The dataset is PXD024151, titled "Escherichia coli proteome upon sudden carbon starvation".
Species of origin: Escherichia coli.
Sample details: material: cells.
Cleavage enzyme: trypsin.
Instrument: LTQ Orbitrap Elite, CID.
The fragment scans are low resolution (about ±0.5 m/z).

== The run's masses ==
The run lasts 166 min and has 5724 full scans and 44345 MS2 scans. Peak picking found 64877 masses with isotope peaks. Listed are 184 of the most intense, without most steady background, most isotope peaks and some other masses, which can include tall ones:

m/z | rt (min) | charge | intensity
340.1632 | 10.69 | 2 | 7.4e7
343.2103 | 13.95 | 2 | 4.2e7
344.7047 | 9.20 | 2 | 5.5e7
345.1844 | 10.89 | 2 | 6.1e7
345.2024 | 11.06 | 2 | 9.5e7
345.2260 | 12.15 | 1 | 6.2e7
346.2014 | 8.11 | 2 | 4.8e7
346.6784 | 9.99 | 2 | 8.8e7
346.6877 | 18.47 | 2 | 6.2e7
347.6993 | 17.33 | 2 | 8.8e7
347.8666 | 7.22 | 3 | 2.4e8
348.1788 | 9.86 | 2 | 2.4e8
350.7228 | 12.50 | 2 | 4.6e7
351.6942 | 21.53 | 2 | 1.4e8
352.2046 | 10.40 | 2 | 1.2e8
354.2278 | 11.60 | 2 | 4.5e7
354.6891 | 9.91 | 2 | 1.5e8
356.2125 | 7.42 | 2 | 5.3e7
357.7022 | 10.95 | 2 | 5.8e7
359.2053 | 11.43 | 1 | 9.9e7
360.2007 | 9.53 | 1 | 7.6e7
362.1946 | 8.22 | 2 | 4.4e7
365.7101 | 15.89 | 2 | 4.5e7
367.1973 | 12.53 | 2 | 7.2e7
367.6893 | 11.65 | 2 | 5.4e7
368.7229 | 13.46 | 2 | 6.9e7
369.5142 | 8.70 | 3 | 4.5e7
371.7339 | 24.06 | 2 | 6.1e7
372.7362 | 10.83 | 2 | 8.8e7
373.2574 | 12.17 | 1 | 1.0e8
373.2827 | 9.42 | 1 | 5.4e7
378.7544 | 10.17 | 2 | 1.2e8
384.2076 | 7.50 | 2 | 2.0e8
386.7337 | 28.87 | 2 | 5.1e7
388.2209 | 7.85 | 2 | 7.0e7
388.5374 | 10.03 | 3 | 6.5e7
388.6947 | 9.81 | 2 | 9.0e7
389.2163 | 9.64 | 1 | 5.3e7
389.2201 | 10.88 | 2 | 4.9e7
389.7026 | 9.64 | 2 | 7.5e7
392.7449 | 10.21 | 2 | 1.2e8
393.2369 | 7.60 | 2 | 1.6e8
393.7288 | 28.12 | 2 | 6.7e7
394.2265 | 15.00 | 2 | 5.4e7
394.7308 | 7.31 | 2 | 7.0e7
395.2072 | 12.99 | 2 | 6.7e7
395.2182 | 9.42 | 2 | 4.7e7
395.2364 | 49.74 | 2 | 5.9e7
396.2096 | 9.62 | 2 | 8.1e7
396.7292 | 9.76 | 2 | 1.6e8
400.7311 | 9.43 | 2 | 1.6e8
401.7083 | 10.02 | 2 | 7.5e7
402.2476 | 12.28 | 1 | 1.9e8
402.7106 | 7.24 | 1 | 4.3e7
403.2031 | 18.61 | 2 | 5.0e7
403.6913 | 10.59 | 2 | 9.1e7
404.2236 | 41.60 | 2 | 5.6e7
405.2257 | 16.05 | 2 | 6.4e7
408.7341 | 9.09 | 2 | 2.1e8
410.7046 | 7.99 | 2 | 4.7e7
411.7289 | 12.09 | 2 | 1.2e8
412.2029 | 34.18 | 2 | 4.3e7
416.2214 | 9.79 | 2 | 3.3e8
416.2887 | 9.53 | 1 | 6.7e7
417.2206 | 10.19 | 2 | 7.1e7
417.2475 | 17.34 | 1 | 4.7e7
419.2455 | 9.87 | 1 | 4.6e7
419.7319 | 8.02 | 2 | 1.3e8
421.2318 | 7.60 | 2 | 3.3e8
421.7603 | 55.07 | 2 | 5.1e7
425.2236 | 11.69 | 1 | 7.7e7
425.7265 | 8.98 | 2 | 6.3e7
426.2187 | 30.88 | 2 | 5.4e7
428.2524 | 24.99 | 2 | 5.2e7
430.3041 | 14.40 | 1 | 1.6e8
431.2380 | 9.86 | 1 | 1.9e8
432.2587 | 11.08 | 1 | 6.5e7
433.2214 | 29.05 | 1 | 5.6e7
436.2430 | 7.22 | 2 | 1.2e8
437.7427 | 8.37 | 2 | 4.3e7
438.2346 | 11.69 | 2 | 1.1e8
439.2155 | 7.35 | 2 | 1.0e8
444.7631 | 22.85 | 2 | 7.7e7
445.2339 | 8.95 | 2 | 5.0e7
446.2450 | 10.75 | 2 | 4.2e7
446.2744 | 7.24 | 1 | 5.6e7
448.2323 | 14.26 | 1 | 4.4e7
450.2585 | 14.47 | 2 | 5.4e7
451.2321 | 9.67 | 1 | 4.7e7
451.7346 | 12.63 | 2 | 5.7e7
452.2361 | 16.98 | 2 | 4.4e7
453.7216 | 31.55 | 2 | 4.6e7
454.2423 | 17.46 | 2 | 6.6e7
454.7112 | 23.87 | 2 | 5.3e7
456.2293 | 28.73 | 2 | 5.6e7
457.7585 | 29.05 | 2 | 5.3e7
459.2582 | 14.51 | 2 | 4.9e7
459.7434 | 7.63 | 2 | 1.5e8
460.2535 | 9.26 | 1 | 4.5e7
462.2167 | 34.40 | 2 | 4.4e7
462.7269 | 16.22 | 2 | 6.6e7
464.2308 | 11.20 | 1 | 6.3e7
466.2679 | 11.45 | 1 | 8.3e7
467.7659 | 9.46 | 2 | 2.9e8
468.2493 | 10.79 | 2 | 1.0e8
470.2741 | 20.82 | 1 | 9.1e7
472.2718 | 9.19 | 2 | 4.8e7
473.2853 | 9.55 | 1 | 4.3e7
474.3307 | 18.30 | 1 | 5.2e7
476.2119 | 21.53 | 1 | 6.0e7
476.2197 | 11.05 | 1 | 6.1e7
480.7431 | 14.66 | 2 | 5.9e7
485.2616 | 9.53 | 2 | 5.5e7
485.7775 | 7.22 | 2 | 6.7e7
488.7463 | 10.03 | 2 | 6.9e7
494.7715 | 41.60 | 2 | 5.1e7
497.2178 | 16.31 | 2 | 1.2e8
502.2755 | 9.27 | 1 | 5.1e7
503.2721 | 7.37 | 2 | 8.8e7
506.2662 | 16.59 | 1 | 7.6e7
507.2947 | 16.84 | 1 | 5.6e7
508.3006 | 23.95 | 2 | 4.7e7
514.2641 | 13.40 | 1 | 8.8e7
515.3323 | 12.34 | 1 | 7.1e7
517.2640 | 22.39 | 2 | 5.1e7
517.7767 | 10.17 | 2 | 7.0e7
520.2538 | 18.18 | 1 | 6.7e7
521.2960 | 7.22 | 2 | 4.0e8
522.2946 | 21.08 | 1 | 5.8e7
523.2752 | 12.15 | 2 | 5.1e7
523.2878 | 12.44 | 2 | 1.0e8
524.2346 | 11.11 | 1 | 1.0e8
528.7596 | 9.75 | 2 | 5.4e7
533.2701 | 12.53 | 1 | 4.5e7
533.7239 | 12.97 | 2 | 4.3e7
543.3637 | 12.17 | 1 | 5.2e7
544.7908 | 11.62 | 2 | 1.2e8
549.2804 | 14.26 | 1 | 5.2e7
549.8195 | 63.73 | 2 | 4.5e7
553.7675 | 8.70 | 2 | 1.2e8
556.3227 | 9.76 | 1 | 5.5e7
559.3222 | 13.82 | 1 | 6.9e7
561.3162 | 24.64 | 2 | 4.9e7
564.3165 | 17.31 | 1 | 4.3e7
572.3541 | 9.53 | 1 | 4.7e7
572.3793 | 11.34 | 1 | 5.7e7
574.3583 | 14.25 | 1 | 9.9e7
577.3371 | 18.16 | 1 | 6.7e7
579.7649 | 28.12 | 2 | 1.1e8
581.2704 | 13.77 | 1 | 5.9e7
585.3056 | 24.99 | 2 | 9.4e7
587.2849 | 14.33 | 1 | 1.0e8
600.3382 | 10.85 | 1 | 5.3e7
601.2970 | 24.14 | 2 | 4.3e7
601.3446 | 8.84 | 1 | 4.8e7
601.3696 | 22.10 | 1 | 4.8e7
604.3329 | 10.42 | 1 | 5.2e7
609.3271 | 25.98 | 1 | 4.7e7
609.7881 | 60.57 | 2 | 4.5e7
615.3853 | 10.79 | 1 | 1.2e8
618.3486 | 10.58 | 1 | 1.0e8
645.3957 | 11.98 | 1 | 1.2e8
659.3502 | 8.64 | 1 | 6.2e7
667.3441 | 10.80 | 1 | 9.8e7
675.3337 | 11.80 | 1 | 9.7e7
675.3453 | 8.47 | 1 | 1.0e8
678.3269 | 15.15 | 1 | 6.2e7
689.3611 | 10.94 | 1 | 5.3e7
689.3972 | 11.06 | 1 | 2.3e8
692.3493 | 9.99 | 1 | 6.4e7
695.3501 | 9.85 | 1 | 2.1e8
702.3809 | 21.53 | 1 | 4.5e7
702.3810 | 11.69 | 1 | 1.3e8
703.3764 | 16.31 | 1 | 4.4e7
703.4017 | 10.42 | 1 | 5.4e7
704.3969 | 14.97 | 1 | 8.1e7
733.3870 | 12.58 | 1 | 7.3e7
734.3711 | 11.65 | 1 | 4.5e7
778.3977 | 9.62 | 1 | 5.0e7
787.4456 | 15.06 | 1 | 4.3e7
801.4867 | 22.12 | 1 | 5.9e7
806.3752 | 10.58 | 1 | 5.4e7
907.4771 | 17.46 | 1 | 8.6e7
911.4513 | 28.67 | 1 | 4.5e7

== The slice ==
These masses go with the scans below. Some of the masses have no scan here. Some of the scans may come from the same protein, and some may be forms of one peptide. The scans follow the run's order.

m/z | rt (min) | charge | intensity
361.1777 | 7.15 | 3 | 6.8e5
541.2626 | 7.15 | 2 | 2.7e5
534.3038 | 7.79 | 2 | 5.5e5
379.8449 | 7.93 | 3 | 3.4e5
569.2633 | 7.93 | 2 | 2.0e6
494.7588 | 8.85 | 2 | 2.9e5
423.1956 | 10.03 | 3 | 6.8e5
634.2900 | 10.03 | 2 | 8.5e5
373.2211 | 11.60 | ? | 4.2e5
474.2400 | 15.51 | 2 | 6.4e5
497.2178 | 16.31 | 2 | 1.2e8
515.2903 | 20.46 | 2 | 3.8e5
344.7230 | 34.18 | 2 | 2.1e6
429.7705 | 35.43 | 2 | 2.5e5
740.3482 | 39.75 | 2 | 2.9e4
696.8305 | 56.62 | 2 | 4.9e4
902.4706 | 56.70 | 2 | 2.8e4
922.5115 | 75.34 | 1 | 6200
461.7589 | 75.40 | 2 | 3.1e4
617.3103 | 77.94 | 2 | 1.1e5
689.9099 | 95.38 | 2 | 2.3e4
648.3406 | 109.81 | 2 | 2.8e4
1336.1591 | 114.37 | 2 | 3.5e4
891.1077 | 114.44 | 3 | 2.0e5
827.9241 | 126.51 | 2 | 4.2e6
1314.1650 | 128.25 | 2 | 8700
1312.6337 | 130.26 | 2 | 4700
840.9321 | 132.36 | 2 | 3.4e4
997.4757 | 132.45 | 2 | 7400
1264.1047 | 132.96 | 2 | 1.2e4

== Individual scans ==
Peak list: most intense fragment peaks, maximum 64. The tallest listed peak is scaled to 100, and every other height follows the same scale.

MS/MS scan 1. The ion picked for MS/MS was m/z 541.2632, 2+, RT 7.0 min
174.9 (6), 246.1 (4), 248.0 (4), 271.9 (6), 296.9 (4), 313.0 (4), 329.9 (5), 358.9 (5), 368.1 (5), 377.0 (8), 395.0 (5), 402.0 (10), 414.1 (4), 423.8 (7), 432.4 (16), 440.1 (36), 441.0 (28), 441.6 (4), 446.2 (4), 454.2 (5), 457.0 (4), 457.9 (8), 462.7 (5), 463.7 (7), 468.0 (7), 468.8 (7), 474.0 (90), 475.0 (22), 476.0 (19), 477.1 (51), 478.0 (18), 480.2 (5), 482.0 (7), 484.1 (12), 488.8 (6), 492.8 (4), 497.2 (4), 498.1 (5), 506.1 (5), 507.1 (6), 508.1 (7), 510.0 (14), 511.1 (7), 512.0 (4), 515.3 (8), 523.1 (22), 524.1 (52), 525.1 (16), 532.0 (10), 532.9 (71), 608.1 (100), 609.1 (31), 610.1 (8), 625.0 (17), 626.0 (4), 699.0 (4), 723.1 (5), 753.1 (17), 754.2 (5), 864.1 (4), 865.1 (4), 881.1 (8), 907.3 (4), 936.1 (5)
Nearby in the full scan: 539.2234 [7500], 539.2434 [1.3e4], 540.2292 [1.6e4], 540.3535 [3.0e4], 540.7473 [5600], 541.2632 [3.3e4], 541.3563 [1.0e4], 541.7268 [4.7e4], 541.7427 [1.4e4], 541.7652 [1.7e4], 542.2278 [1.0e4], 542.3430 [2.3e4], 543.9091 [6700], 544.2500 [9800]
Sequences that fit:
- SDRDPQHAR (prob. 0.99)
Source protein: Outer membrane protein assembly factor BamD (bamD, P0AC04)
Annotated peaks: y2 (246.1), y7^2 (440.1), b4 (474.0), b4+i (475.0), y5 (608.1), y5+i (609.1), b8 (907.3)

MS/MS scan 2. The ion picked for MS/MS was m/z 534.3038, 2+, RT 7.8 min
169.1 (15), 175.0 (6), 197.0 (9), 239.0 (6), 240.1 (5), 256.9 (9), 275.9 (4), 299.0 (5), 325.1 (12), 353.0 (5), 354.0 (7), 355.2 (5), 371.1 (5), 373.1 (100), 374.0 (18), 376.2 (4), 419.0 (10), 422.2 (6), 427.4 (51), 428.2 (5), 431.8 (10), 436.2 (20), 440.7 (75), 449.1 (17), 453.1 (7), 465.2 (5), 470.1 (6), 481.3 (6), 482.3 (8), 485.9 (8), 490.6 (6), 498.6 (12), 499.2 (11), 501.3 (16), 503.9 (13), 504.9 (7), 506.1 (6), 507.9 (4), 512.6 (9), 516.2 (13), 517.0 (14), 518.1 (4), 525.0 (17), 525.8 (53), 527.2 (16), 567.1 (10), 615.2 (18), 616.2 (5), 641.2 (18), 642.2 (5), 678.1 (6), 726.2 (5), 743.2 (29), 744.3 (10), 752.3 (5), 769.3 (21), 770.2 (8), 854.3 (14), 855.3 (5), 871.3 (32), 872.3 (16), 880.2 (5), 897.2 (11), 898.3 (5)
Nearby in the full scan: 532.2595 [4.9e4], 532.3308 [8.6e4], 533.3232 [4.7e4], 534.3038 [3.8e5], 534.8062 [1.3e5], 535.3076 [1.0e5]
Sequences that fit: unassigned

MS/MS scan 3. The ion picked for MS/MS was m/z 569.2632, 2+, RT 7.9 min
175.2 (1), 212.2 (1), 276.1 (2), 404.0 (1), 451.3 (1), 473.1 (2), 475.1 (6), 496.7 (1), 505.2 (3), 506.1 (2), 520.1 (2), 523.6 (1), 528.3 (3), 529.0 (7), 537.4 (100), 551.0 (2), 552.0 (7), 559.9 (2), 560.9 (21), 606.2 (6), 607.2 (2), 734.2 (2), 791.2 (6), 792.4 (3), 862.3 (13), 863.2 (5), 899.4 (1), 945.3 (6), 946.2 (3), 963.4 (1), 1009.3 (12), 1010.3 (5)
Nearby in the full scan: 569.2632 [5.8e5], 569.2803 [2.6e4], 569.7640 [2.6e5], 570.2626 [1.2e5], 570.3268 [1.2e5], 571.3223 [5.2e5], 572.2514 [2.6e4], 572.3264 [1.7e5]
Sequences that fit:
- KM(ox)AGQMGNER (prob. 0.99)
Source protein: Large ribosomal subunit protein uL3 (rplC, P60440)
Annotated peaks: b2 (276.1), b4 (404.0), y4 (475.1), y9^2 (505.2), precursor-17^2 (560.9), y5 (606.2), y5+i (607.2), y6 (734.2), y7 (791.2), y7+i (792.4), y8 (862.3), y8+i (863.2), b9-18 (945.3), b9 (963.4), y9 (1009.3), y9+i (1010.3)

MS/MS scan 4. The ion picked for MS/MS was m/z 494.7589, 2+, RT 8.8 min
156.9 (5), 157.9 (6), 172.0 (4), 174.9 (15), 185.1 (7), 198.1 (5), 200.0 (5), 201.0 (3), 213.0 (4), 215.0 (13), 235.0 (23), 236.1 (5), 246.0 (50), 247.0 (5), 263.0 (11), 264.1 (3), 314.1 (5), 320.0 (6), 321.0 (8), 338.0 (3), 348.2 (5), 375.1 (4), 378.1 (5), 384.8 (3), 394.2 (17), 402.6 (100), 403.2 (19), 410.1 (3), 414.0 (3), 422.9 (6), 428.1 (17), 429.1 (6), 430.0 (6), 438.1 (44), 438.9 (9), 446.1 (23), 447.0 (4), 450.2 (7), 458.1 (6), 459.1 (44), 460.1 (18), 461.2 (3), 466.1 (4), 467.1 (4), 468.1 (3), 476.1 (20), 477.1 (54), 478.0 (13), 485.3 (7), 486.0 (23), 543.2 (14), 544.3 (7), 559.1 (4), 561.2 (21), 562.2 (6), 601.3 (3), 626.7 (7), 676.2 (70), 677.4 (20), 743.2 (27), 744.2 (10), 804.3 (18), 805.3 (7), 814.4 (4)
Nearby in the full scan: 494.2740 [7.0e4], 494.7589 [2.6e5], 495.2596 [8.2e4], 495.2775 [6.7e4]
Sequences that fit:
- LAKDDAEAR (prob. 0.99)
Source protein: Thymidine phosphorylase (deoA, Q8XB35)
Annotated peaks: y1 (174.9), b2 (185.1), y2 (246.0), y3 (375.1), y7^2 (402.6), b4-18 (410.1), b4 (428.1), y8^2 (438.1), y4 (446.1), y4+i (447.0), precursor-18^2 (486.0), b5 (543.2), b5+i (544.3), y5 (561.2), y5+i (562.2), y6 (676.2), y6+i (677.4), b7 (743.2), b7+i (744.2), y7 (804.3), y7+i (805.3), b8 (814.4)

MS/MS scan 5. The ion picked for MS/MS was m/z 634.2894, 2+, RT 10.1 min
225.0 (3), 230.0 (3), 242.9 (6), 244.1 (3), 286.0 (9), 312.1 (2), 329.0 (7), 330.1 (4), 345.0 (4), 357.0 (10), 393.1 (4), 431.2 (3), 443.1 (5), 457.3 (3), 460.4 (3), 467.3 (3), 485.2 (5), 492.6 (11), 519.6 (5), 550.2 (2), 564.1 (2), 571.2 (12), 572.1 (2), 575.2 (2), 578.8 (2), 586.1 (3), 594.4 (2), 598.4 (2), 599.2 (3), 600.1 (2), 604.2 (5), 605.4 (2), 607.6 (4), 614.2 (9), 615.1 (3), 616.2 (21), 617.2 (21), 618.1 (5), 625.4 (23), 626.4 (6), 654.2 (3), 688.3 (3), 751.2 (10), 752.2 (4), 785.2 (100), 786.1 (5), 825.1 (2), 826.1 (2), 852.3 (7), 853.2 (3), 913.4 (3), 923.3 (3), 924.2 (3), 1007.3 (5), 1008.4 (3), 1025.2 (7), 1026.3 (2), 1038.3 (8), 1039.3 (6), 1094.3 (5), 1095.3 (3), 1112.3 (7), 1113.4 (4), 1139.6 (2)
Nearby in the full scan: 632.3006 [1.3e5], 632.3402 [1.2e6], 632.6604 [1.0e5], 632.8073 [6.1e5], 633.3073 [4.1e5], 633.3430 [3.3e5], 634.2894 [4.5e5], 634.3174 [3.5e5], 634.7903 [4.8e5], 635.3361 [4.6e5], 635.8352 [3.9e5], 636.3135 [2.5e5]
Sequences that fit:
- TQDATHGNSLSH (prob. 0.99)
Source protein: Large ribosomal subunit protein uL3 (rplC, P60440)
Annotated peaks: y2-18 (225.0), b2 (230.0), y2 (242.9), b3 (345.0), y4 (443.1), y10^2 (519.6), y6 (614.2), y6+i (615.1), precursor-18^2 (625.4), b6 (654.2), y7 (751.2), y7+i (752.2), y8 (852.3), y8+i (853.2), y9 (923.3), y9+i (924.2), b10-18 (1007.3), y10 (1038.3), y10+i (1039.3), b11-18 (1094.3), b11 (1112.3), b11+i (1113.4)

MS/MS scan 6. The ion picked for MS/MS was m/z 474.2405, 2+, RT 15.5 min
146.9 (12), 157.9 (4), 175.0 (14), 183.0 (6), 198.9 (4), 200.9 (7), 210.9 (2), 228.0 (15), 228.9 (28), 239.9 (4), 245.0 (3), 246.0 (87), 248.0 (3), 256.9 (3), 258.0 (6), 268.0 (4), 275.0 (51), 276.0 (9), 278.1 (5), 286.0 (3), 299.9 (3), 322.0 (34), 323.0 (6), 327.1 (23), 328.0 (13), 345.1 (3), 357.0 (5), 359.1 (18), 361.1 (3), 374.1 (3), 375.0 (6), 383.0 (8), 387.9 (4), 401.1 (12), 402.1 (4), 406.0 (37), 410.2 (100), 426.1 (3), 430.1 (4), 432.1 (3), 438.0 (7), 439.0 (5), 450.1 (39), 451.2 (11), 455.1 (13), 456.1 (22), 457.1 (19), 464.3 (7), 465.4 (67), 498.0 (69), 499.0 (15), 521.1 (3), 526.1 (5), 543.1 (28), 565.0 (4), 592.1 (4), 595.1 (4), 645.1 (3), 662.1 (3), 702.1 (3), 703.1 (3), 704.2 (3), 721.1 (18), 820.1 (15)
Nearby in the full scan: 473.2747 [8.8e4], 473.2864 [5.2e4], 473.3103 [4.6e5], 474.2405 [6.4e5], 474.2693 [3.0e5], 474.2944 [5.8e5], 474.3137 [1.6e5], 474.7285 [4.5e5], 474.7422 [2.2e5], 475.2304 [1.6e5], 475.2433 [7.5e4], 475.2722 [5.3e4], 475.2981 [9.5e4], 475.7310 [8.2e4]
Sequences that fit:
- (pyro)-QRDDFRK (prob. 0.85)
Source protein: Uncharacterized protein YibN (yibN, P0AG29)
Annotated peaks: y1 (146.9), a2 (239.9), b2 (268.0), y2-17 (286.0), b3 (383.0), b6^2 (401.1), y3-18 (432.1), y3 (450.1), y3+i (451.2), precursor-18^2 (465.4), b4 (498.0), b4+i (499.0), y4 (565.0), b5 (645.1), y5-18 (662.1)

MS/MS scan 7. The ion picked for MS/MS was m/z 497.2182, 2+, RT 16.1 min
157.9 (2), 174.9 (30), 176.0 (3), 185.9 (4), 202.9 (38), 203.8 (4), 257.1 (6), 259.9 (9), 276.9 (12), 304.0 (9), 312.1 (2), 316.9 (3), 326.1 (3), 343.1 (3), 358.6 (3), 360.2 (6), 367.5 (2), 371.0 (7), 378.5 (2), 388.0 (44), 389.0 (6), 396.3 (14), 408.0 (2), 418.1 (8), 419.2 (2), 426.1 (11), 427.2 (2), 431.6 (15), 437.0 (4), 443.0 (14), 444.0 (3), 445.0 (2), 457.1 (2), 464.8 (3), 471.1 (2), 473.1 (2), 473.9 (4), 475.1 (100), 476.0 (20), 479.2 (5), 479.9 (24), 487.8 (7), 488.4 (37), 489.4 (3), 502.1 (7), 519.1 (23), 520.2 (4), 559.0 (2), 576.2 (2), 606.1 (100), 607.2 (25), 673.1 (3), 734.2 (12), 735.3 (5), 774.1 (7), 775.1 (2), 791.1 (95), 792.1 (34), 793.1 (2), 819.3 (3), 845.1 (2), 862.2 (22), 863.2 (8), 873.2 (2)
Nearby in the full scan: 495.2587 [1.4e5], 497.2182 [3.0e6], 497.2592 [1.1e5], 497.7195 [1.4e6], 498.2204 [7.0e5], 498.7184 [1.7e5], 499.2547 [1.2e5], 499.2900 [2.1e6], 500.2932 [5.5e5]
Against scan 3, the neutral mass is about 144.09 Da lighter. The peaks in common include that scan's y4, y5, y6, y7 and y8. Moved by the same mass: scan 3's b4 to 259.9 (b3 here), b9 to 819.3 (b8 here).
Sequences that fit:
- MAGQMGNER (prob. 0.99)
Source protein: Large ribosomal subunit protein uL3 (rplC, P60440)
Annotated peaks: a2 or y1 (174.9), b2 (202.9), b3 (259.9), y2 (304.0), b4-17 (371.0), b4 (388.0), b4+i (389.0), y7^2 (396.3), y3 (418.1), y3+i (419.2), y8^2 (431.6), y4-18 (457.1), y4 (475.1), y4+i (476.0), precursor-18^2 (488.4), b5-17 (502.1), b5 (519.1), b5+i (520.2), b6-17 (559.0), b6 (576.2), y5 (606.1), y5+i (607.2), b7-17 (673.1), y6 (734.2), y6+i (735.3), y7 (791.1), y7+i (792.1), b8 (819.3), y8-17 (845.1), y8 (862.2), y8+i (863.2)

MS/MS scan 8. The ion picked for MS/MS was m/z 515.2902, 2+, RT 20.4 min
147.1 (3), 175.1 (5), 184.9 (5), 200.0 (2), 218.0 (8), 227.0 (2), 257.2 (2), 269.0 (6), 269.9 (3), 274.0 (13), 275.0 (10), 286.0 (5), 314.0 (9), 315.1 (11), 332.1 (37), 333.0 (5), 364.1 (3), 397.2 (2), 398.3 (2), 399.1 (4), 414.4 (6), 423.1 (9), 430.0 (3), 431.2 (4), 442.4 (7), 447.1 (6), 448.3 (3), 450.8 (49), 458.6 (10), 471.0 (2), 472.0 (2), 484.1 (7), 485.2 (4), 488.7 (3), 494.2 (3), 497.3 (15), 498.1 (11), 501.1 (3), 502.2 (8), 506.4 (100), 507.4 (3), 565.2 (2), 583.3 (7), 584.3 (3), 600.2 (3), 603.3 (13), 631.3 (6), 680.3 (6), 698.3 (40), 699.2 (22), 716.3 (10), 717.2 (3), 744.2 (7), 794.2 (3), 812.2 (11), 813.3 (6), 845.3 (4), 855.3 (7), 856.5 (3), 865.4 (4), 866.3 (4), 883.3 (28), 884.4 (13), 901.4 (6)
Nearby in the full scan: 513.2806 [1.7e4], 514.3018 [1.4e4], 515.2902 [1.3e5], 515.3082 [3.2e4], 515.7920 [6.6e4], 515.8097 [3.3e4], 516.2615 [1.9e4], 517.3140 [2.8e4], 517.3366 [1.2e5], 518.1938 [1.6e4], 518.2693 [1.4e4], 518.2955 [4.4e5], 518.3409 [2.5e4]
Sequences that fit:
- ERLLADNAK (prob. 0.99)
Source protein: Probable ATP-binding protein YbiT (ybiT, P0A9U5)
Annotated peaks: y1 (147.1), y2-18 (200.0), y2 (218.0), b2-17 (269.0), b2 (286.0), y3-18 (314.0), y3-17 (315.1), y3 (332.1), b3 (399.1), y4 (447.1), y4+i (448.3), y8^2 (450.8), b4-18 (494.2), y5-17 (501.1), precursor-18^2 (506.4), b5-18 (565.2), b5 (583.3), b5+i (584.3), y6 (631.3), b6-18 (680.3), b6 (698.3), b6+i (699.2), y7 (744.2), b7-18 (794.2), b7 (812.2), b7+i (813.3), a8 (855.3), b8-18 (865.4), b8 (883.3), b8+i (884.4)

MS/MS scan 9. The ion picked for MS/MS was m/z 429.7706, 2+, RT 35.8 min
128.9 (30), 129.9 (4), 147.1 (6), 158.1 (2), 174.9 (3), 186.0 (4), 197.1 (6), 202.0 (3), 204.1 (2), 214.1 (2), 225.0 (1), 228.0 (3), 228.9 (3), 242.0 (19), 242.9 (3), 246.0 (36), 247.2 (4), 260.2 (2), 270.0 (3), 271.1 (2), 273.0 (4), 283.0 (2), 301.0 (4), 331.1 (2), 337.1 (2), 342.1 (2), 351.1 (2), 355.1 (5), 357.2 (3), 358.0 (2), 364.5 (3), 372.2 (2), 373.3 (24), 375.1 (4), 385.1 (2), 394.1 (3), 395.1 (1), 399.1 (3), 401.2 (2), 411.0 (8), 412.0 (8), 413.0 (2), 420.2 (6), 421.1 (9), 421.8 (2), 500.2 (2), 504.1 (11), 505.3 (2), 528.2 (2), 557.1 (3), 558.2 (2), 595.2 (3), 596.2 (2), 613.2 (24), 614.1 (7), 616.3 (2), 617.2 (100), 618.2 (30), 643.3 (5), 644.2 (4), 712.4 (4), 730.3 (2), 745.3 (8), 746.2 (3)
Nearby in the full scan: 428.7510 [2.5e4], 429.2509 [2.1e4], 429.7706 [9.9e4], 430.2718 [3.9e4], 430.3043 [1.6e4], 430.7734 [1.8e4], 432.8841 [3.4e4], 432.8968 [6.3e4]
Sequences that fit:
- IKLEEVK (prob. 0.99)
Source protein: Probable ATP-binding protein YbiT (ybiT, P0A9U5)
Annotated peaks: y1-18 (128.9), y1 (147.1), a2 (214.1), b2-17 (225.0), y2-18 (228.0), b2 (242.0), y2 (246.0), b3 (355.1), y6^2 (373.3), y3 (375.1), y4 (504.1), y4+i (505.3), b5-18 (595.2), b5 (613.2), b5+i (614.1), y5 (617.2), y5+i (618.2), b6 (712.4), y6 (745.3), y6+i (746.2)

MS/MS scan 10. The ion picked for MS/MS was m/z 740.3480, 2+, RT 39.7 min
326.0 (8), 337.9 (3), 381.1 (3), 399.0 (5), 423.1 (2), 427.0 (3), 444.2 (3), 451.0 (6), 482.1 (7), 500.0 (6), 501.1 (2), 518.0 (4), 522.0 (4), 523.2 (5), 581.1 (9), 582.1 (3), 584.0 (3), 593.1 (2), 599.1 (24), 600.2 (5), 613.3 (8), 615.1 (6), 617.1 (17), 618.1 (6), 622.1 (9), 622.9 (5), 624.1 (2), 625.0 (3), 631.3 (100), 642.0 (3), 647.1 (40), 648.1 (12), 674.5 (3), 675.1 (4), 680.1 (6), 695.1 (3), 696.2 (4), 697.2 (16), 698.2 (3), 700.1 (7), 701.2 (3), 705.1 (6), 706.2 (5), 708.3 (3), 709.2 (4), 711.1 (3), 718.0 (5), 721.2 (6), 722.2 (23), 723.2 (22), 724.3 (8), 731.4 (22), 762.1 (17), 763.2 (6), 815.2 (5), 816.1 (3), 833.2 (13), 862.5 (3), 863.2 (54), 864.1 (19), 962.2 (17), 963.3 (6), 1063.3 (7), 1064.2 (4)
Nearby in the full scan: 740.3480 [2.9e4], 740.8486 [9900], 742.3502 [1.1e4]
Sequences that fit:
- MSPTTVTDPM(ox)QQK (prob. 0.99)
Source protein: Membrane protein insertase YidC (yidC, P25714)
Annotated peaks: b4-18 (399.0), b5-18 (500.0), b5-18+i (501.1), b5 (518.0), b6-18 (599.1), b6-18+i (600.2), b6 (617.1), b6+i (618.1), y11-18^2 (622.1), y11^2 (631.3), y5 (647.1), y5+i (648.1), b7-18 (700.1), b7-18+i (701.2), precursor-18^2 (731.4), y6 (762.1), y6+i (763.2), b8-18 (815.2), b8-18+i (816.1), b8 (833.2), y7 (863.2), y7+i (864.1), y8 (962.2), y8+i (963.3), y9 (1063.3), y9+i (1064.2)

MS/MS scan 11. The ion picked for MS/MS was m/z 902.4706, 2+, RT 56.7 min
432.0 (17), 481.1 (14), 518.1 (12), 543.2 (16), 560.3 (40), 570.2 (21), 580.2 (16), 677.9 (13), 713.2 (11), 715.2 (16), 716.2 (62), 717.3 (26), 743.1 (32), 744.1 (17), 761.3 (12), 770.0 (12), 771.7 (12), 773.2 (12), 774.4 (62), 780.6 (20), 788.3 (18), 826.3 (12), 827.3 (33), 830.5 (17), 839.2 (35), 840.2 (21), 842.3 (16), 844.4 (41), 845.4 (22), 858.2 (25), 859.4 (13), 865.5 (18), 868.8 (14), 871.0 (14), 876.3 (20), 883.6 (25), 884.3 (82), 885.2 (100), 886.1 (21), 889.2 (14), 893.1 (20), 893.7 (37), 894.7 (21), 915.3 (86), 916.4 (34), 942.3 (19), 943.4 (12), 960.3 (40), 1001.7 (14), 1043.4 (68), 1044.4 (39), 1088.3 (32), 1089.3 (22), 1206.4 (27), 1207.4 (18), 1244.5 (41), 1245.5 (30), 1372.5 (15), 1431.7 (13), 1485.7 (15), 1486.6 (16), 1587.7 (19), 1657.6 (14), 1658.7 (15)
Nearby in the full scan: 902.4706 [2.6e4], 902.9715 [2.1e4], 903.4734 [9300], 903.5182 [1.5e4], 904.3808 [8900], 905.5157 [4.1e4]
Sequences that fit:
- GSVEN(-nh3)GAYKAQGVQLTAK (prob. 0.70)
Source protein: Outer membrane protein A (ompA, P0A911), if the peptide is right
Annotated peaks: y4 (432.0), y5-17 (543.2), y5 (560.3), a7 (570.2), b7-18 (580.2), y7 (716.2), y7+i (717.3), b8-18 (743.1), b8 (761.3), y8-18 (826.3), y16^2 (830.5), y8 (844.4), y8+i (845.4), b9 (889.2), precursor-18^2 (893.7), y9 (915.3), y9+i (916.4), b10-18 (942.3), b10-18+i (943.4), b10 (960.3), y10 (1043.4), y10+i (1044.4), b11 (1088.3), b11+i (1089.3), y11 (1206.4), y11+i (1207.4), b13 (1244.5), b13+i (1245.5), b14 (1372.5), y14 (1431.7), b15 (1485.7), b15+i (1486.6), b17 (1657.6), b17+i (1658.7)

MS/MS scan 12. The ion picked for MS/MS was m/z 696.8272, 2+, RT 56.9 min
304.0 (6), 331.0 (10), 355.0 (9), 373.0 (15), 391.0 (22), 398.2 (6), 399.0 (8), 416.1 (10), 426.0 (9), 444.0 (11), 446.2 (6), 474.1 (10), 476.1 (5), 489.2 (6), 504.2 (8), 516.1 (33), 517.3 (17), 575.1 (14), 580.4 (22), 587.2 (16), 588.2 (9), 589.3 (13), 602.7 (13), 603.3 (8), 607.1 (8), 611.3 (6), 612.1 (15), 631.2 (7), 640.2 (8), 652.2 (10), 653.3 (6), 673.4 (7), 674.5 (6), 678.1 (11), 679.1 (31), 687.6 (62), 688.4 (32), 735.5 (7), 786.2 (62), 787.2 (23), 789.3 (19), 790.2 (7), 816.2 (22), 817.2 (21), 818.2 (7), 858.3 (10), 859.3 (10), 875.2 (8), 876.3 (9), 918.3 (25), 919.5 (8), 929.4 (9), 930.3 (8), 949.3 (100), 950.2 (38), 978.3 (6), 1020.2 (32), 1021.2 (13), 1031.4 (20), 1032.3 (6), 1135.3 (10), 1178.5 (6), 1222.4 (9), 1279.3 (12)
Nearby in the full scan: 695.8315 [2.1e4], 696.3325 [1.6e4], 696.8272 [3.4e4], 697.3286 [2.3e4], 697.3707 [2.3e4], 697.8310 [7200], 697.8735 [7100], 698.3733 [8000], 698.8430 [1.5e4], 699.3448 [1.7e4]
Sequences that fit:
- IGSDAYN(-nh3)QGLSER (prob. 0.60)
- IGSDAYNQ(-nh3)GLSER (prob. 0.10)
Same sequence; the site is what is uncertain.
Source protein: Outer membrane protein A (ompA, P0A911), if the peptide is right
Annotated peaks (top candidate): y2 (304.0), b4-18 (355.0), b4 (373.0), y3 (391.0), a5 (416.1), b5-18 (426.0), b5 (444.0), y4 (504.2), b6 (607.1), y11^2 (612.1), y12-18^2 (631.2), y12^2 (640.2), precursor-18^2 (687.6), y7 (786.2), y7+i (787.2), y8 (949.3), y8+i (950.2), y9 (1020.2), y9+i (1021.2), y10 (1135.3), y11 (1222.4), y12 (1279.3)

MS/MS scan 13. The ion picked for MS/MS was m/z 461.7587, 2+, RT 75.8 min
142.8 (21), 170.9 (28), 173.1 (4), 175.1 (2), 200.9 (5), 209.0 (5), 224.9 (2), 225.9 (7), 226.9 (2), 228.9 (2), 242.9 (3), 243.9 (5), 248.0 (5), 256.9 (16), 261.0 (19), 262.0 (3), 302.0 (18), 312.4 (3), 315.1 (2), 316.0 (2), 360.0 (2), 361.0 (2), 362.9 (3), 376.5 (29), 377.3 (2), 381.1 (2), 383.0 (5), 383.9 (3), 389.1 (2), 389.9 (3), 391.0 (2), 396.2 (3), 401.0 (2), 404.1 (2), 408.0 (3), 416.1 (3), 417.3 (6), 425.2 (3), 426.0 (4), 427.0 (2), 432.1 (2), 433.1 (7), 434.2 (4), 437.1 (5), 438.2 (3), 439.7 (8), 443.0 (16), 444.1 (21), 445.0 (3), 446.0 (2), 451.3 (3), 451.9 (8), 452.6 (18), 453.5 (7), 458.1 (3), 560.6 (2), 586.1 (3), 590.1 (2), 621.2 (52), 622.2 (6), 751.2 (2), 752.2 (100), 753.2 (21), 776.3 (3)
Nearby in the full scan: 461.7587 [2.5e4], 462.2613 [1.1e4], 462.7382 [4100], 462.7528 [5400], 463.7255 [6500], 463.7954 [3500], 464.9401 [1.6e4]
Sequences that fit:
- GIMYPLTK (prob. 0.99)
Source protein: Membrane protein insertase YidC (yidC, P25714)
Annotated peaks: a2 (142.8), b2 (170.9), y2 (248.0), b3 (302.0), y6^2 (376.5), precursor-18^2 (452.6), y4 (458.1), y5 (621.2), y5+i (622.2), y6 (752.2), y6+i (753.2), b7 (776.3)

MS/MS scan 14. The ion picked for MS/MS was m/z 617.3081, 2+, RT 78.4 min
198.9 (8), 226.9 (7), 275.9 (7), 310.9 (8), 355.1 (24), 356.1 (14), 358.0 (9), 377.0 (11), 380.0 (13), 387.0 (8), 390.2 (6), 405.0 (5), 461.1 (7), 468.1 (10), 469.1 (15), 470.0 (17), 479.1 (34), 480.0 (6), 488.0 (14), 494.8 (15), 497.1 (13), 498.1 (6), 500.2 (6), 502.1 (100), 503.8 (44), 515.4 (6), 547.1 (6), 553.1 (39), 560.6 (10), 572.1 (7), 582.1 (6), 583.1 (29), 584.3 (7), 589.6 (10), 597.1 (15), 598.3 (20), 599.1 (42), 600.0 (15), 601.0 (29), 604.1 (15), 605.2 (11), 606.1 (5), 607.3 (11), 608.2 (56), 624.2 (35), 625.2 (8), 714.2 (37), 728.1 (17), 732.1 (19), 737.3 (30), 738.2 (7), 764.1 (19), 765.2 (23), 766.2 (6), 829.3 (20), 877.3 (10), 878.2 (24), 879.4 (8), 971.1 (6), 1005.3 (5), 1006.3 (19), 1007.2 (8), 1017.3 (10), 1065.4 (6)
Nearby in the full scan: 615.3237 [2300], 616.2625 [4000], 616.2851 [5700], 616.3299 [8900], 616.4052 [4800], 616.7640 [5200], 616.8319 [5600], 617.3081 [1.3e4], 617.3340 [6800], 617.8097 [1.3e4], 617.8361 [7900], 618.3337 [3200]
Sequences that fit:
- ESGMTLLPEEK (prob. 0.99)
Source protein: UDP-2,3-diacylglucosamine hydrolase (lpxH, Q8XCU1)
Annotated peaks: b2-18 (198.9), y2 (275.9), a4 (377.0), b5-18 (488.0), y9-18^2 (500.2), y4 (502.1), y10^2 (553.1), b6-18 (601.0), precursor-18^2 (608.2), b7-18 (714.2), b7 (732.1), y7 or b8 (829.3), y9 (1017.3)

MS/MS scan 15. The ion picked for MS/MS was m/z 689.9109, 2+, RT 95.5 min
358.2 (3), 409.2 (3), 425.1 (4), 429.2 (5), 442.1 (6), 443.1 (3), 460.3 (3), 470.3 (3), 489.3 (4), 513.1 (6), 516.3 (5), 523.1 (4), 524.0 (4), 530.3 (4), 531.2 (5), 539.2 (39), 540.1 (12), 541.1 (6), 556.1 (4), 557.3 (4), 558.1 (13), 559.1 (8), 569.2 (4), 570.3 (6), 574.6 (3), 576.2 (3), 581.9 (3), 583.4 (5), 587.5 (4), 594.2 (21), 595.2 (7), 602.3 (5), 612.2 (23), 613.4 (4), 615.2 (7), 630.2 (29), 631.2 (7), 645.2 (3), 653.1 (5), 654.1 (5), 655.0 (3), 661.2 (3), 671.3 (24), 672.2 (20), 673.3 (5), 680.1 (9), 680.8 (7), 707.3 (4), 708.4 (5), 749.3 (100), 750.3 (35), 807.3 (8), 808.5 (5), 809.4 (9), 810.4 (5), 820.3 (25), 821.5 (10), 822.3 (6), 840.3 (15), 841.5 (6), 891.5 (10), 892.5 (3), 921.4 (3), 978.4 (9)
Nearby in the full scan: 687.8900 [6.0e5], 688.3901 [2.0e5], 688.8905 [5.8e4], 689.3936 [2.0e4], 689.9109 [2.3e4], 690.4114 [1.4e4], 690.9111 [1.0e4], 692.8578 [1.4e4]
Sequences that fit:
- VSTLSAAPLPPGLR (prob. 0.90)
Source protein: 4'-phosphopantetheinyl transferase AcpT (acpT, Q8X5U4)
Annotated peaks: y4-17 (425.1), y4 (442.1), a6 (531.2), y5 (539.2), y5+i (540.1), b6 (559.1), b7-18 (612.2), b7-18+i (613.4), b7 (630.2), b7+i (631.2), y7 (749.3), y7+i (750.3), y8 (820.3), y8+i (821.5), b9 (840.3), b9+i (841.5), y9 (891.5), y9+i (892.5), y10 (978.4)

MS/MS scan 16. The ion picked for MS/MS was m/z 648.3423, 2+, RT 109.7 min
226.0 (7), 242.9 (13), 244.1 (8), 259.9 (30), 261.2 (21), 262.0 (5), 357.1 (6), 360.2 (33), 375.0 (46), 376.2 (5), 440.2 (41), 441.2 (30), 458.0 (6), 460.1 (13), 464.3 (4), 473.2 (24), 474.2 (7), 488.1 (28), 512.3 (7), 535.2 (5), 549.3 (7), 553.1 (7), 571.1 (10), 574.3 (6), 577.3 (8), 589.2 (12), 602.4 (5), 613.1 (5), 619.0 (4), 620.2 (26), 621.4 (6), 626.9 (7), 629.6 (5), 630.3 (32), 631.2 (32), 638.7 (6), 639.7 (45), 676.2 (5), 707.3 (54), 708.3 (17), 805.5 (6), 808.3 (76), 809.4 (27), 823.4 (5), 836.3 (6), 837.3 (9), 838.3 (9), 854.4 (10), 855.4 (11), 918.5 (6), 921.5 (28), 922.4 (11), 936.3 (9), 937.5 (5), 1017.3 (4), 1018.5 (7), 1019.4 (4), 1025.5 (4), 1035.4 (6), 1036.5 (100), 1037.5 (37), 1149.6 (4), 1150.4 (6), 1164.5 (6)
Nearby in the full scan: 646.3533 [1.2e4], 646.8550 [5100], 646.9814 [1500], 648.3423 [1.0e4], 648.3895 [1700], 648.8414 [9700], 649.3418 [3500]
Sequences that fit:
- MQDLTSFIVNK (prob. 0.99)
Source protein: Uncharacterized protein YkgE (ykgE, P77252)
Annotated peaks: b2-17 (242.9), b2 (259.9), b3-18 (357.1), y3 (360.2), b3 (375.0), b3+i (376.2), a4 (460.1), y4 (473.2), y4+i (474.2), b4 (488.1), b5-18 (571.1), b5 (589.2), y5 (620.2), y5+i (621.4), precursor-18^2 (639.7), b6 (676.2), y6 (707.3), y6+i (708.3), y7 (808.3), y7+i (809.4), b7 (823.4), b8-18 (918.5), y8 (921.5), y8+i (922.4), b8 (936.3), b8+i (937.5), b9-18 (1017.3), b9 (1035.4), y9 (1036.5), y9+i (1037.5), b10 (1149.6), y10 (1164.5)

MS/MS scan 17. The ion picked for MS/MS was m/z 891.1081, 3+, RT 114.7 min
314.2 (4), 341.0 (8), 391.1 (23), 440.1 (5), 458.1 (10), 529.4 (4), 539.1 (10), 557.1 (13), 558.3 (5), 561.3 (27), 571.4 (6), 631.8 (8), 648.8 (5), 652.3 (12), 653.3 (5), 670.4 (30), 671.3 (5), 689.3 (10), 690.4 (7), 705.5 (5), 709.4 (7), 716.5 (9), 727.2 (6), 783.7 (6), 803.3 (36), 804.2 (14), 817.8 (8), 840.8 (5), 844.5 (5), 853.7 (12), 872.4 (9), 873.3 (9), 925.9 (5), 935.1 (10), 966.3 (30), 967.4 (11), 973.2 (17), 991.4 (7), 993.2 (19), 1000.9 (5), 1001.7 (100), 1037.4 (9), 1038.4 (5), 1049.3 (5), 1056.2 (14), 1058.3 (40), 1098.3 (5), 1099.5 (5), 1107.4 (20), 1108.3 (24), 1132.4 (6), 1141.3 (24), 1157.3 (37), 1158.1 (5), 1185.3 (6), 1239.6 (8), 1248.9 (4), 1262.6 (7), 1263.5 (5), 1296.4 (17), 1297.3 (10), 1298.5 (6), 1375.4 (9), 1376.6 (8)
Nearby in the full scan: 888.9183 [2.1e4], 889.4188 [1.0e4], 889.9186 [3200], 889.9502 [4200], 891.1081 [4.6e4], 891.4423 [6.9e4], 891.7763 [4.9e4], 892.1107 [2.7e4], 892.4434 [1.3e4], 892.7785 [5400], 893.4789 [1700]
Sequences that fit:
- DGSVVVLGYTDRIGSDAYNQGLSER (prob. 0.99)
Source protein: Outer membrane protein A (ompA, P0A911)
Annotated peaks: b4-18 (341.0), y3 (391.1), b5-18 (440.1), b5 (458.1), b6-18 (539.1), b6 (557.1), b6+i (558.3), y5 (561.3), b12^2 (631.8), y12^2 (648.8), b7-18 (652.3), b7-18+i (653.3), b7 (670.4), y6 (689.3), b8-18 (709.4), b8 (727.2), y7 (803.3), y7+i (804.2), b16^2 (817.8), y15^2 (840.8), b17-18^2 (844.5), b17^2 (853.7), b9-18 (872.4), b18-18^2 (925.9), b18^2 (935.1), y8 (966.3), y8+i (967.4), y17^2 (973.2), b10 (991.4), y18^2 (1001.7), y9 (1037.4), y9+i (1038.4), b20^2 (1056.2), y19^2 (1058.3), y20^2 (1107.4), b22^2 (1141.3), y21^2 (1157.3), y11 (1239.6), b24^2 (1248.9), b12 (1262.6), b12+i (1263.5), y12 (1296.4), y12+i (1297.3), b13 (1375.4), b13+i (1376.6)

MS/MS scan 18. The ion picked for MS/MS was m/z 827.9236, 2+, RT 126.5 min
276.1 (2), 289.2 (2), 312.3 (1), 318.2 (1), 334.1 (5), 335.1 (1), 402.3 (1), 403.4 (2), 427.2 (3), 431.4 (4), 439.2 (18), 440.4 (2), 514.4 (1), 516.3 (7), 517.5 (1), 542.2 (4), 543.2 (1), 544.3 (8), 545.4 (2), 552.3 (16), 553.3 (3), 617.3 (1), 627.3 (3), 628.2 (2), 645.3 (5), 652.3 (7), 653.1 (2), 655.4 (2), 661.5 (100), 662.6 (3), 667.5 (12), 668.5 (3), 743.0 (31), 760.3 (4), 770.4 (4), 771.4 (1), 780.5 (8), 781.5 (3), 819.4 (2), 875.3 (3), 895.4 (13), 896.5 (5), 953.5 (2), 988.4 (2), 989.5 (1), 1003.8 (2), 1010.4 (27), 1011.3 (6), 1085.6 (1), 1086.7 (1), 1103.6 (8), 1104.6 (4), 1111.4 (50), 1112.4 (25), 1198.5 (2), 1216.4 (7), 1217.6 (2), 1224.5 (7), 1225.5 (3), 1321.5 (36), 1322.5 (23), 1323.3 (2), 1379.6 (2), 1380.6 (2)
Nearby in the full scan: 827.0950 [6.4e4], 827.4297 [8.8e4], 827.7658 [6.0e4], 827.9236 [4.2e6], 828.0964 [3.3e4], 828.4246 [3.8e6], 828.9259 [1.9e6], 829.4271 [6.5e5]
Sequences that fit:
- LGYPITDDLDIYTR (prob. 0.99)
Source protein: Outer membrane protein A (ompA, P0A911)
Annotated peaks: y2 (276.1), b3 (334.1), b4 (431.4), y3 (439.2), y3+i (440.4), a5 (516.3), b5 (544.3), b5+i (545.4), y4 (552.3), y4+i (553.3), b6-18 (627.3), b6-18+i (628.2), b6 (645.3), y11-18^2 (652.3), y11^2 (661.5), y5 (667.5), y5+i (668.5), y12^2 (743.0), b7 (760.3), y6 (780.5), y6+i (781.5), b8 (875.3), y7 (895.4), y7+i (896.5), b9 (988.4), b9+i (989.5), y8 (1010.4), y8+i (1011.3), b10 (1103.6), b10+i (1104.6), y9 (1111.4), y9+i (1112.4), y10 (1224.5), y10+i (1225.5), y11 (1321.5), y11+i (1322.5), b12 (1379.6), b12+i (1380.6)

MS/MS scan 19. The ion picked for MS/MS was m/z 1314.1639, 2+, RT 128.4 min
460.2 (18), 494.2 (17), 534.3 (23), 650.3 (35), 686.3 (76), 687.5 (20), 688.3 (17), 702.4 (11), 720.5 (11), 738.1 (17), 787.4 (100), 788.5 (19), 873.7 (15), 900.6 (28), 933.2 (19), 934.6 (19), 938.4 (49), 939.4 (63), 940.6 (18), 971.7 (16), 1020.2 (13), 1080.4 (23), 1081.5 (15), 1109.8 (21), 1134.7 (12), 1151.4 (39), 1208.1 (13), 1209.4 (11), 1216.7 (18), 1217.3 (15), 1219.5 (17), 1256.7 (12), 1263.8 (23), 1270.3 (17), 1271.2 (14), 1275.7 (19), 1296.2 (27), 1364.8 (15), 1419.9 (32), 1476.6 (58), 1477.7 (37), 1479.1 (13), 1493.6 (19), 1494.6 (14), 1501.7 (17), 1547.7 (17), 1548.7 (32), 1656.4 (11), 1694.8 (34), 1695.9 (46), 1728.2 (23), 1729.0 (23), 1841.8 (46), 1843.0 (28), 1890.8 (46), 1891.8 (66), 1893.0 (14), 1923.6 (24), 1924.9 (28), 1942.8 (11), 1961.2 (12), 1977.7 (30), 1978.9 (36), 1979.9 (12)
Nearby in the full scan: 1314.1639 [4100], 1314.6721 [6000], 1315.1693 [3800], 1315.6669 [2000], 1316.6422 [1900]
Sequences that fit:
- (+26)-NHDTGVSPVFAGGVEYAITPEIATR (prob. 0.55)
Source protein: Outer membrane protein A (ompA, P0A911), if the peptide is right
Annotated peaks: y4 (460.2), b4 (494.2), b5-17 (534.3), b6 (650.3), y6 (686.3), y6+i (687.5), y7 (787.4), y7+i (788.5), y8 (900.6), b9 (933.2), y9 or b19^2 (971.7), b20^2 (1020.2), b10 (1080.4), b10+i (1081.5), y10 (1134.7), b11 (1151.4), y11 (1263.8), b14 (1364.8), y13 (1419.9), y14 (1476.6), y14+i (1477.7), b15 (1493.6), b15+i (1494.6), y15 (1547.7), y16 (1694.8), y18 (1890.8), y18+i (1891.8), b19-17 (1924.9), y19 (1977.7), y19+i (1978.9)

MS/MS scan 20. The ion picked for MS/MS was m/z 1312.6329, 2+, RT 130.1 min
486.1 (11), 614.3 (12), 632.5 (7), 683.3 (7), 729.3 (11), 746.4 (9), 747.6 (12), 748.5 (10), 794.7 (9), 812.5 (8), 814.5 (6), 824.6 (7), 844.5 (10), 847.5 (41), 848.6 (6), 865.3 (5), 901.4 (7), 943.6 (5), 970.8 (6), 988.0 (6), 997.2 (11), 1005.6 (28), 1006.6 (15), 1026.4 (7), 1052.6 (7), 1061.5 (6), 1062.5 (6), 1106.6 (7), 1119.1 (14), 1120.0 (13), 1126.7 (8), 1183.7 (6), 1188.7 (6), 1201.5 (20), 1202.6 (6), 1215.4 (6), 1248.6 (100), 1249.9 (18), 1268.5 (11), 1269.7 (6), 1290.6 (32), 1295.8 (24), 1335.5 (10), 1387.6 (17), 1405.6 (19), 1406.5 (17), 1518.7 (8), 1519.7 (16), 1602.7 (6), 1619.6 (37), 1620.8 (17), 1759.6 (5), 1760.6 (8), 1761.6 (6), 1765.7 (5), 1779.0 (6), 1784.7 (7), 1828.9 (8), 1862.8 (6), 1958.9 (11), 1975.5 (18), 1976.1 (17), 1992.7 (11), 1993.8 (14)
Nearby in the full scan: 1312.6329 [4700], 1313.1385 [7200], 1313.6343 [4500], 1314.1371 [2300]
Sequences that fit:
- (pyro)-QFSGTQPLYTLDGDGTLTNNQSGVK (prob. 0.99)
Source protein: Maltose/maltodextrin transport system permease protein MalF (malF, Q7A937)
Annotated peaks: b5-18 (486.1), b6-18 or y6-18 (614.3), b7 (729.3), y7 (746.4), a8 (814.5), b8-18 (824.6), y8 (847.5), y8+i (848.6), y9-17 (943.6), y19-18^2 (988.0), y19^2 (997.2), b9 (1005.6), b9+i (1006.6), y10 (1061.5), b10 (1106.6), y23^2 (1183.7), b11-18 (1201.5), y12-18 (1215.4), y13 (1290.6), y14-18 (1387.6), y14 (1405.6), y14+i (1406.5), y15 (1518.7), y16-17 (1602.7), y16 (1619.6), y16+i (1620.8), b17-18 (1759.6), b17-17 (1760.6), b17-17+i (1761.6), y19-17 or b19-17 (1976.1)

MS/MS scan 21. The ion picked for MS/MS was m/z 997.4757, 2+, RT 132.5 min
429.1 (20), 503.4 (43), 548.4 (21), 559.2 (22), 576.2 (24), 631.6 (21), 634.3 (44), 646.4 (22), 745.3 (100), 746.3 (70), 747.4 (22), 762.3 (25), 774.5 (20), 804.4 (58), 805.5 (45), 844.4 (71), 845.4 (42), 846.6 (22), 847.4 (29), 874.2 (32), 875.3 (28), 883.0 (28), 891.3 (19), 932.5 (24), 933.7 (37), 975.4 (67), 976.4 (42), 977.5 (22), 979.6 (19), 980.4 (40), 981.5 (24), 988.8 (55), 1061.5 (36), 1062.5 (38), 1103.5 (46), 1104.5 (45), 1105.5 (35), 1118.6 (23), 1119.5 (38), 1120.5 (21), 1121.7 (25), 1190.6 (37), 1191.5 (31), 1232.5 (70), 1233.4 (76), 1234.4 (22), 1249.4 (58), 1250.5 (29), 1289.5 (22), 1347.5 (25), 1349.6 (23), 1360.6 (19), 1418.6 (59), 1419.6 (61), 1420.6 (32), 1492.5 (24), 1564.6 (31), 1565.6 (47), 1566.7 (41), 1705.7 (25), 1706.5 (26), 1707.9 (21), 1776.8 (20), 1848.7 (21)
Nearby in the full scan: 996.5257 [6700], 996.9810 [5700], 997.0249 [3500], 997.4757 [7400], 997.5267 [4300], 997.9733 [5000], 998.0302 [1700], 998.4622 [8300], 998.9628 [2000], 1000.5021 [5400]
Sequences that fit:
- DSQVTDTQWQ(deam)GLMSQLR (prob. 0.95)
Source protein: Uncharacterized protein YbcH (ybcH, P37325)
Annotated peaks: y4 (503.4), y5 (634.3), b6 (646.4), y6 or b7 (747.4), y7 (804.4), a8 (847.4), y8 (933.7), precursor-18^2 (988.8), b9 (1061.5), y9 (1119.5), y9+i (1120.5), b10 (1190.6), b10+i (1191.5), b12 (1360.6), y13 (1564.6)

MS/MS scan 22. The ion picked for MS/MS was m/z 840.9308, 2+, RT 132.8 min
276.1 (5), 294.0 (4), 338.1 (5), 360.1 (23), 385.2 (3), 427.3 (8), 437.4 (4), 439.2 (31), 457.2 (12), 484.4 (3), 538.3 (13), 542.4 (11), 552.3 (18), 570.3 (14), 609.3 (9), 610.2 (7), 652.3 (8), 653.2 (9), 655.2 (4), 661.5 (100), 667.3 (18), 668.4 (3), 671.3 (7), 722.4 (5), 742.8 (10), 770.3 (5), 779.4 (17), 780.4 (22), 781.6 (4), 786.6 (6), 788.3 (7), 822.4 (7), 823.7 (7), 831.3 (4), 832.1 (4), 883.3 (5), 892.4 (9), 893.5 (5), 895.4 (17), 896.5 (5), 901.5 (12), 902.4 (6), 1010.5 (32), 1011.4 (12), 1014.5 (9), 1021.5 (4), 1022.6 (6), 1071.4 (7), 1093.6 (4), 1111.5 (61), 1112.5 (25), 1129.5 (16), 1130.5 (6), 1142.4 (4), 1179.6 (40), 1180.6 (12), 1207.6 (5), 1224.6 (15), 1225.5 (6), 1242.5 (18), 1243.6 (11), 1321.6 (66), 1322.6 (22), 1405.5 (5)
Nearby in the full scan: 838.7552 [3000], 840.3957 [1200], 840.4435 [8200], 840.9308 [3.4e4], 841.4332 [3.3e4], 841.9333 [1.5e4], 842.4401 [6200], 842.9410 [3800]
Relative to scan 18, this peptide measures about 26.01 Da heavier. Recurring here: scan 18's y6, y7, y8, y9, y10, y11, y11^2 and y12^2. Shifted by that mass: scan 18's b3 to 360.1, b4 to 457.2, b5 to 570.3, b6 to 671.3, b8 to 901.5.
Sequences that fit:
- (+26)-LGYPITDDLDIYTR (prob. 0.85)
Source protein: Outer membrane protein A (ompA, P0A911)
Annotated peaks: y2 (276.1), b3 (360.1), y3 (439.2), b4 (457.2), a5 (542.4), y4 or b5-18 (552.3), b5 (570.3), y11-18^2 (652.3), b6-18 (653.2), y11^2 (661.5), y5 (667.3), y5+i (668.4), b6 (671.3), y12^2 (742.8), y6 (780.4), b8-18 (883.3), y7 (895.4), y7+i (896.5), b8 (901.5), b8+i (902.4), y8 (1010.5), y8+i (1011.4), b9 (1014.5), y9-18 (1093.6), y9 (1111.5), y9+i (1112.5), b10 (1129.5), b10+i (1130.5), y10-17 (1207.6), y10 (1224.6), y10+i (1225.5), b11 (1242.5), b11+i (1243.6), y11 (1321.6), y11+i (1322.6), b12 (1405.5)

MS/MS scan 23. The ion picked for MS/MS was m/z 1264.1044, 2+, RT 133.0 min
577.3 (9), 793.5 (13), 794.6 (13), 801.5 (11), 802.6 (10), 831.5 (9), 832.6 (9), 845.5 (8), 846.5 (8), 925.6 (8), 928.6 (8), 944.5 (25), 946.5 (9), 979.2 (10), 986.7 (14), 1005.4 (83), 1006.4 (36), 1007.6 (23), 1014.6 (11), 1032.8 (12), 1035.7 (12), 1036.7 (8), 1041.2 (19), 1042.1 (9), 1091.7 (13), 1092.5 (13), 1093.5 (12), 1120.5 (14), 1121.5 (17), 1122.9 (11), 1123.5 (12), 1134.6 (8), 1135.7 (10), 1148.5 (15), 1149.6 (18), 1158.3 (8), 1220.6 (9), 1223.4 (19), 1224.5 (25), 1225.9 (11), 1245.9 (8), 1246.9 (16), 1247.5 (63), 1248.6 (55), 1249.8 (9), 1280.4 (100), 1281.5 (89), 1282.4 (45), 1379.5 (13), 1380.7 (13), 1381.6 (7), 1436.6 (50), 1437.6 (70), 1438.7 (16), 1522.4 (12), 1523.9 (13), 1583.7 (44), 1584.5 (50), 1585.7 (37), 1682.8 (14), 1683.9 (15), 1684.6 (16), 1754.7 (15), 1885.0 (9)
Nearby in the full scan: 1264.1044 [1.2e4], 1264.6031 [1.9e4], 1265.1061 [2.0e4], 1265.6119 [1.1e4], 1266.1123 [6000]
Sequences that fit:
- VIAYPTEAVFGVGCDPDSETAVMR (prob. 0.99)
Source protein: Threonylcarbamoyl-AMP synthase (tsaC, P45748)
Annotated peaks: y5 (577.3), b8 (845.5), b9 (944.5), y9 (1005.4), y9+i (1006.4), y20^2 (1041.2), y10 (1120.5), y21^2 (1122.9), b11 (1148.5), y22^2 (1158.3), y11 (1223.4), b12 (1247.5), b12+i (1248.6), y12 (1280.4), y12+i (1281.5), y13 (1379.5), y13+i (1380.7), y14 (1436.6), y15 (1583.7), y15+i (1584.5), y16 (1682.8), y16+i (1683.9)

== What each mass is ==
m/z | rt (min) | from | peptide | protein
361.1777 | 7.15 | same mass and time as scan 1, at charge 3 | SDRDPQHAR | bamD
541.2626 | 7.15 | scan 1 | SDRDPQHAR | bamD
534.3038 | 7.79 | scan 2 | unassigned | -
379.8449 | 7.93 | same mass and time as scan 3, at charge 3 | KM(ox)AGQMGNER | rplC
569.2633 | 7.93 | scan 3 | KM(ox)AGQMGNER | rplC
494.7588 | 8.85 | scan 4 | LAKDDAEAR | deoA
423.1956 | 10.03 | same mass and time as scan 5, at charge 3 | TQDATHGNSLSH | rplC
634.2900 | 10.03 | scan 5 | TQDATHGNSLSH | rplC
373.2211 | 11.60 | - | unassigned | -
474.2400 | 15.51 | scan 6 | (pyro)-QRDDFRK | yibN
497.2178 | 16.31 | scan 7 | MAGQMGNER | rplC
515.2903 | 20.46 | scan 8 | ERLLADNAK | ybiT
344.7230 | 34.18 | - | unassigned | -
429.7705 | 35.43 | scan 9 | IKLEEVK | ybiT
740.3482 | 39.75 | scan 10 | MSPTTVTDPM(ox)QQK | yidC
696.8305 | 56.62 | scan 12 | IGSDAYN(-nh3)QGLSER (uncertain) | ompA, if the peptide is right
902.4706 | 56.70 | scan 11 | GSVEN(-nh3)GAYKAQGVQLTAK (uncertain) | ompA, if the peptide is right
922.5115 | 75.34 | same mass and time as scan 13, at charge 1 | GIMYPLTK | yidC
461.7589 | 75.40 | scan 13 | GIMYPLTK | yidC
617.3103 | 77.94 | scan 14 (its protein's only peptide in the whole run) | ESGMTLLPEEK | lpxH (rests on one peptide)
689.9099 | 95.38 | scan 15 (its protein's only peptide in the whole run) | VSTLSAAPLPPGLR | acpT (rests on one peptide)
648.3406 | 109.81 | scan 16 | MQDLTSFIVNK | ykgE
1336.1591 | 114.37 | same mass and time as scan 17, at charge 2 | DGSVVVLGYTDRIGSDAYNQGLSER | ompA
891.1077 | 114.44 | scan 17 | DGSVVVLGYTDRIGSDAYNQGLSER | ompA
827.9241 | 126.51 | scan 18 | LGYPITDDLDIYTR | ompA
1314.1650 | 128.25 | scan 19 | (+26)-NHDTGVSPVFAGGVEYAITPEIATR (uncertain) | ompA, if the peptide is right
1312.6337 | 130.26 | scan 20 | (pyro)-QFSGTQPLYTLDGDGTLTNNQSGVK | malF
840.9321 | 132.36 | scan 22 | (+26)-LGYPITDDLDIYTR | ompA
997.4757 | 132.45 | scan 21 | DSQVTDTQWQ(deam)GLMSQLR | ybcH
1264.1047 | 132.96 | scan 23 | VIAYPTEAVFGVGCDPDSETAVMR | tsaC

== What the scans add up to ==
- Scans 3, 5 and 7: 3 peptides of Large ribosomal subunit protein uL3 (rplC, P60440). These scans cover residues 129-140 and 160-169 of its 209 residues.
- Scans 8 and 9: 2 peptides of Probable ATP-binding protein YbiT (ybiT, P0A9U5). These scans cover residues 249-257 and 292-298 of its 530 residues.
- Scans 10 and 13: 2 peptides of Membrane protein insertase YidC (yidC, P25714). These scans cover residues 367-374 and 481-493 of its 548 residues.
- Scans 17, 18 and 22: 2 peptides of Outer membrane protein A (ompA, P0A911). These scans cover residues 104-117 and 252-276 of its 346 residues. Scans 11, 12 and 19 may belong here too.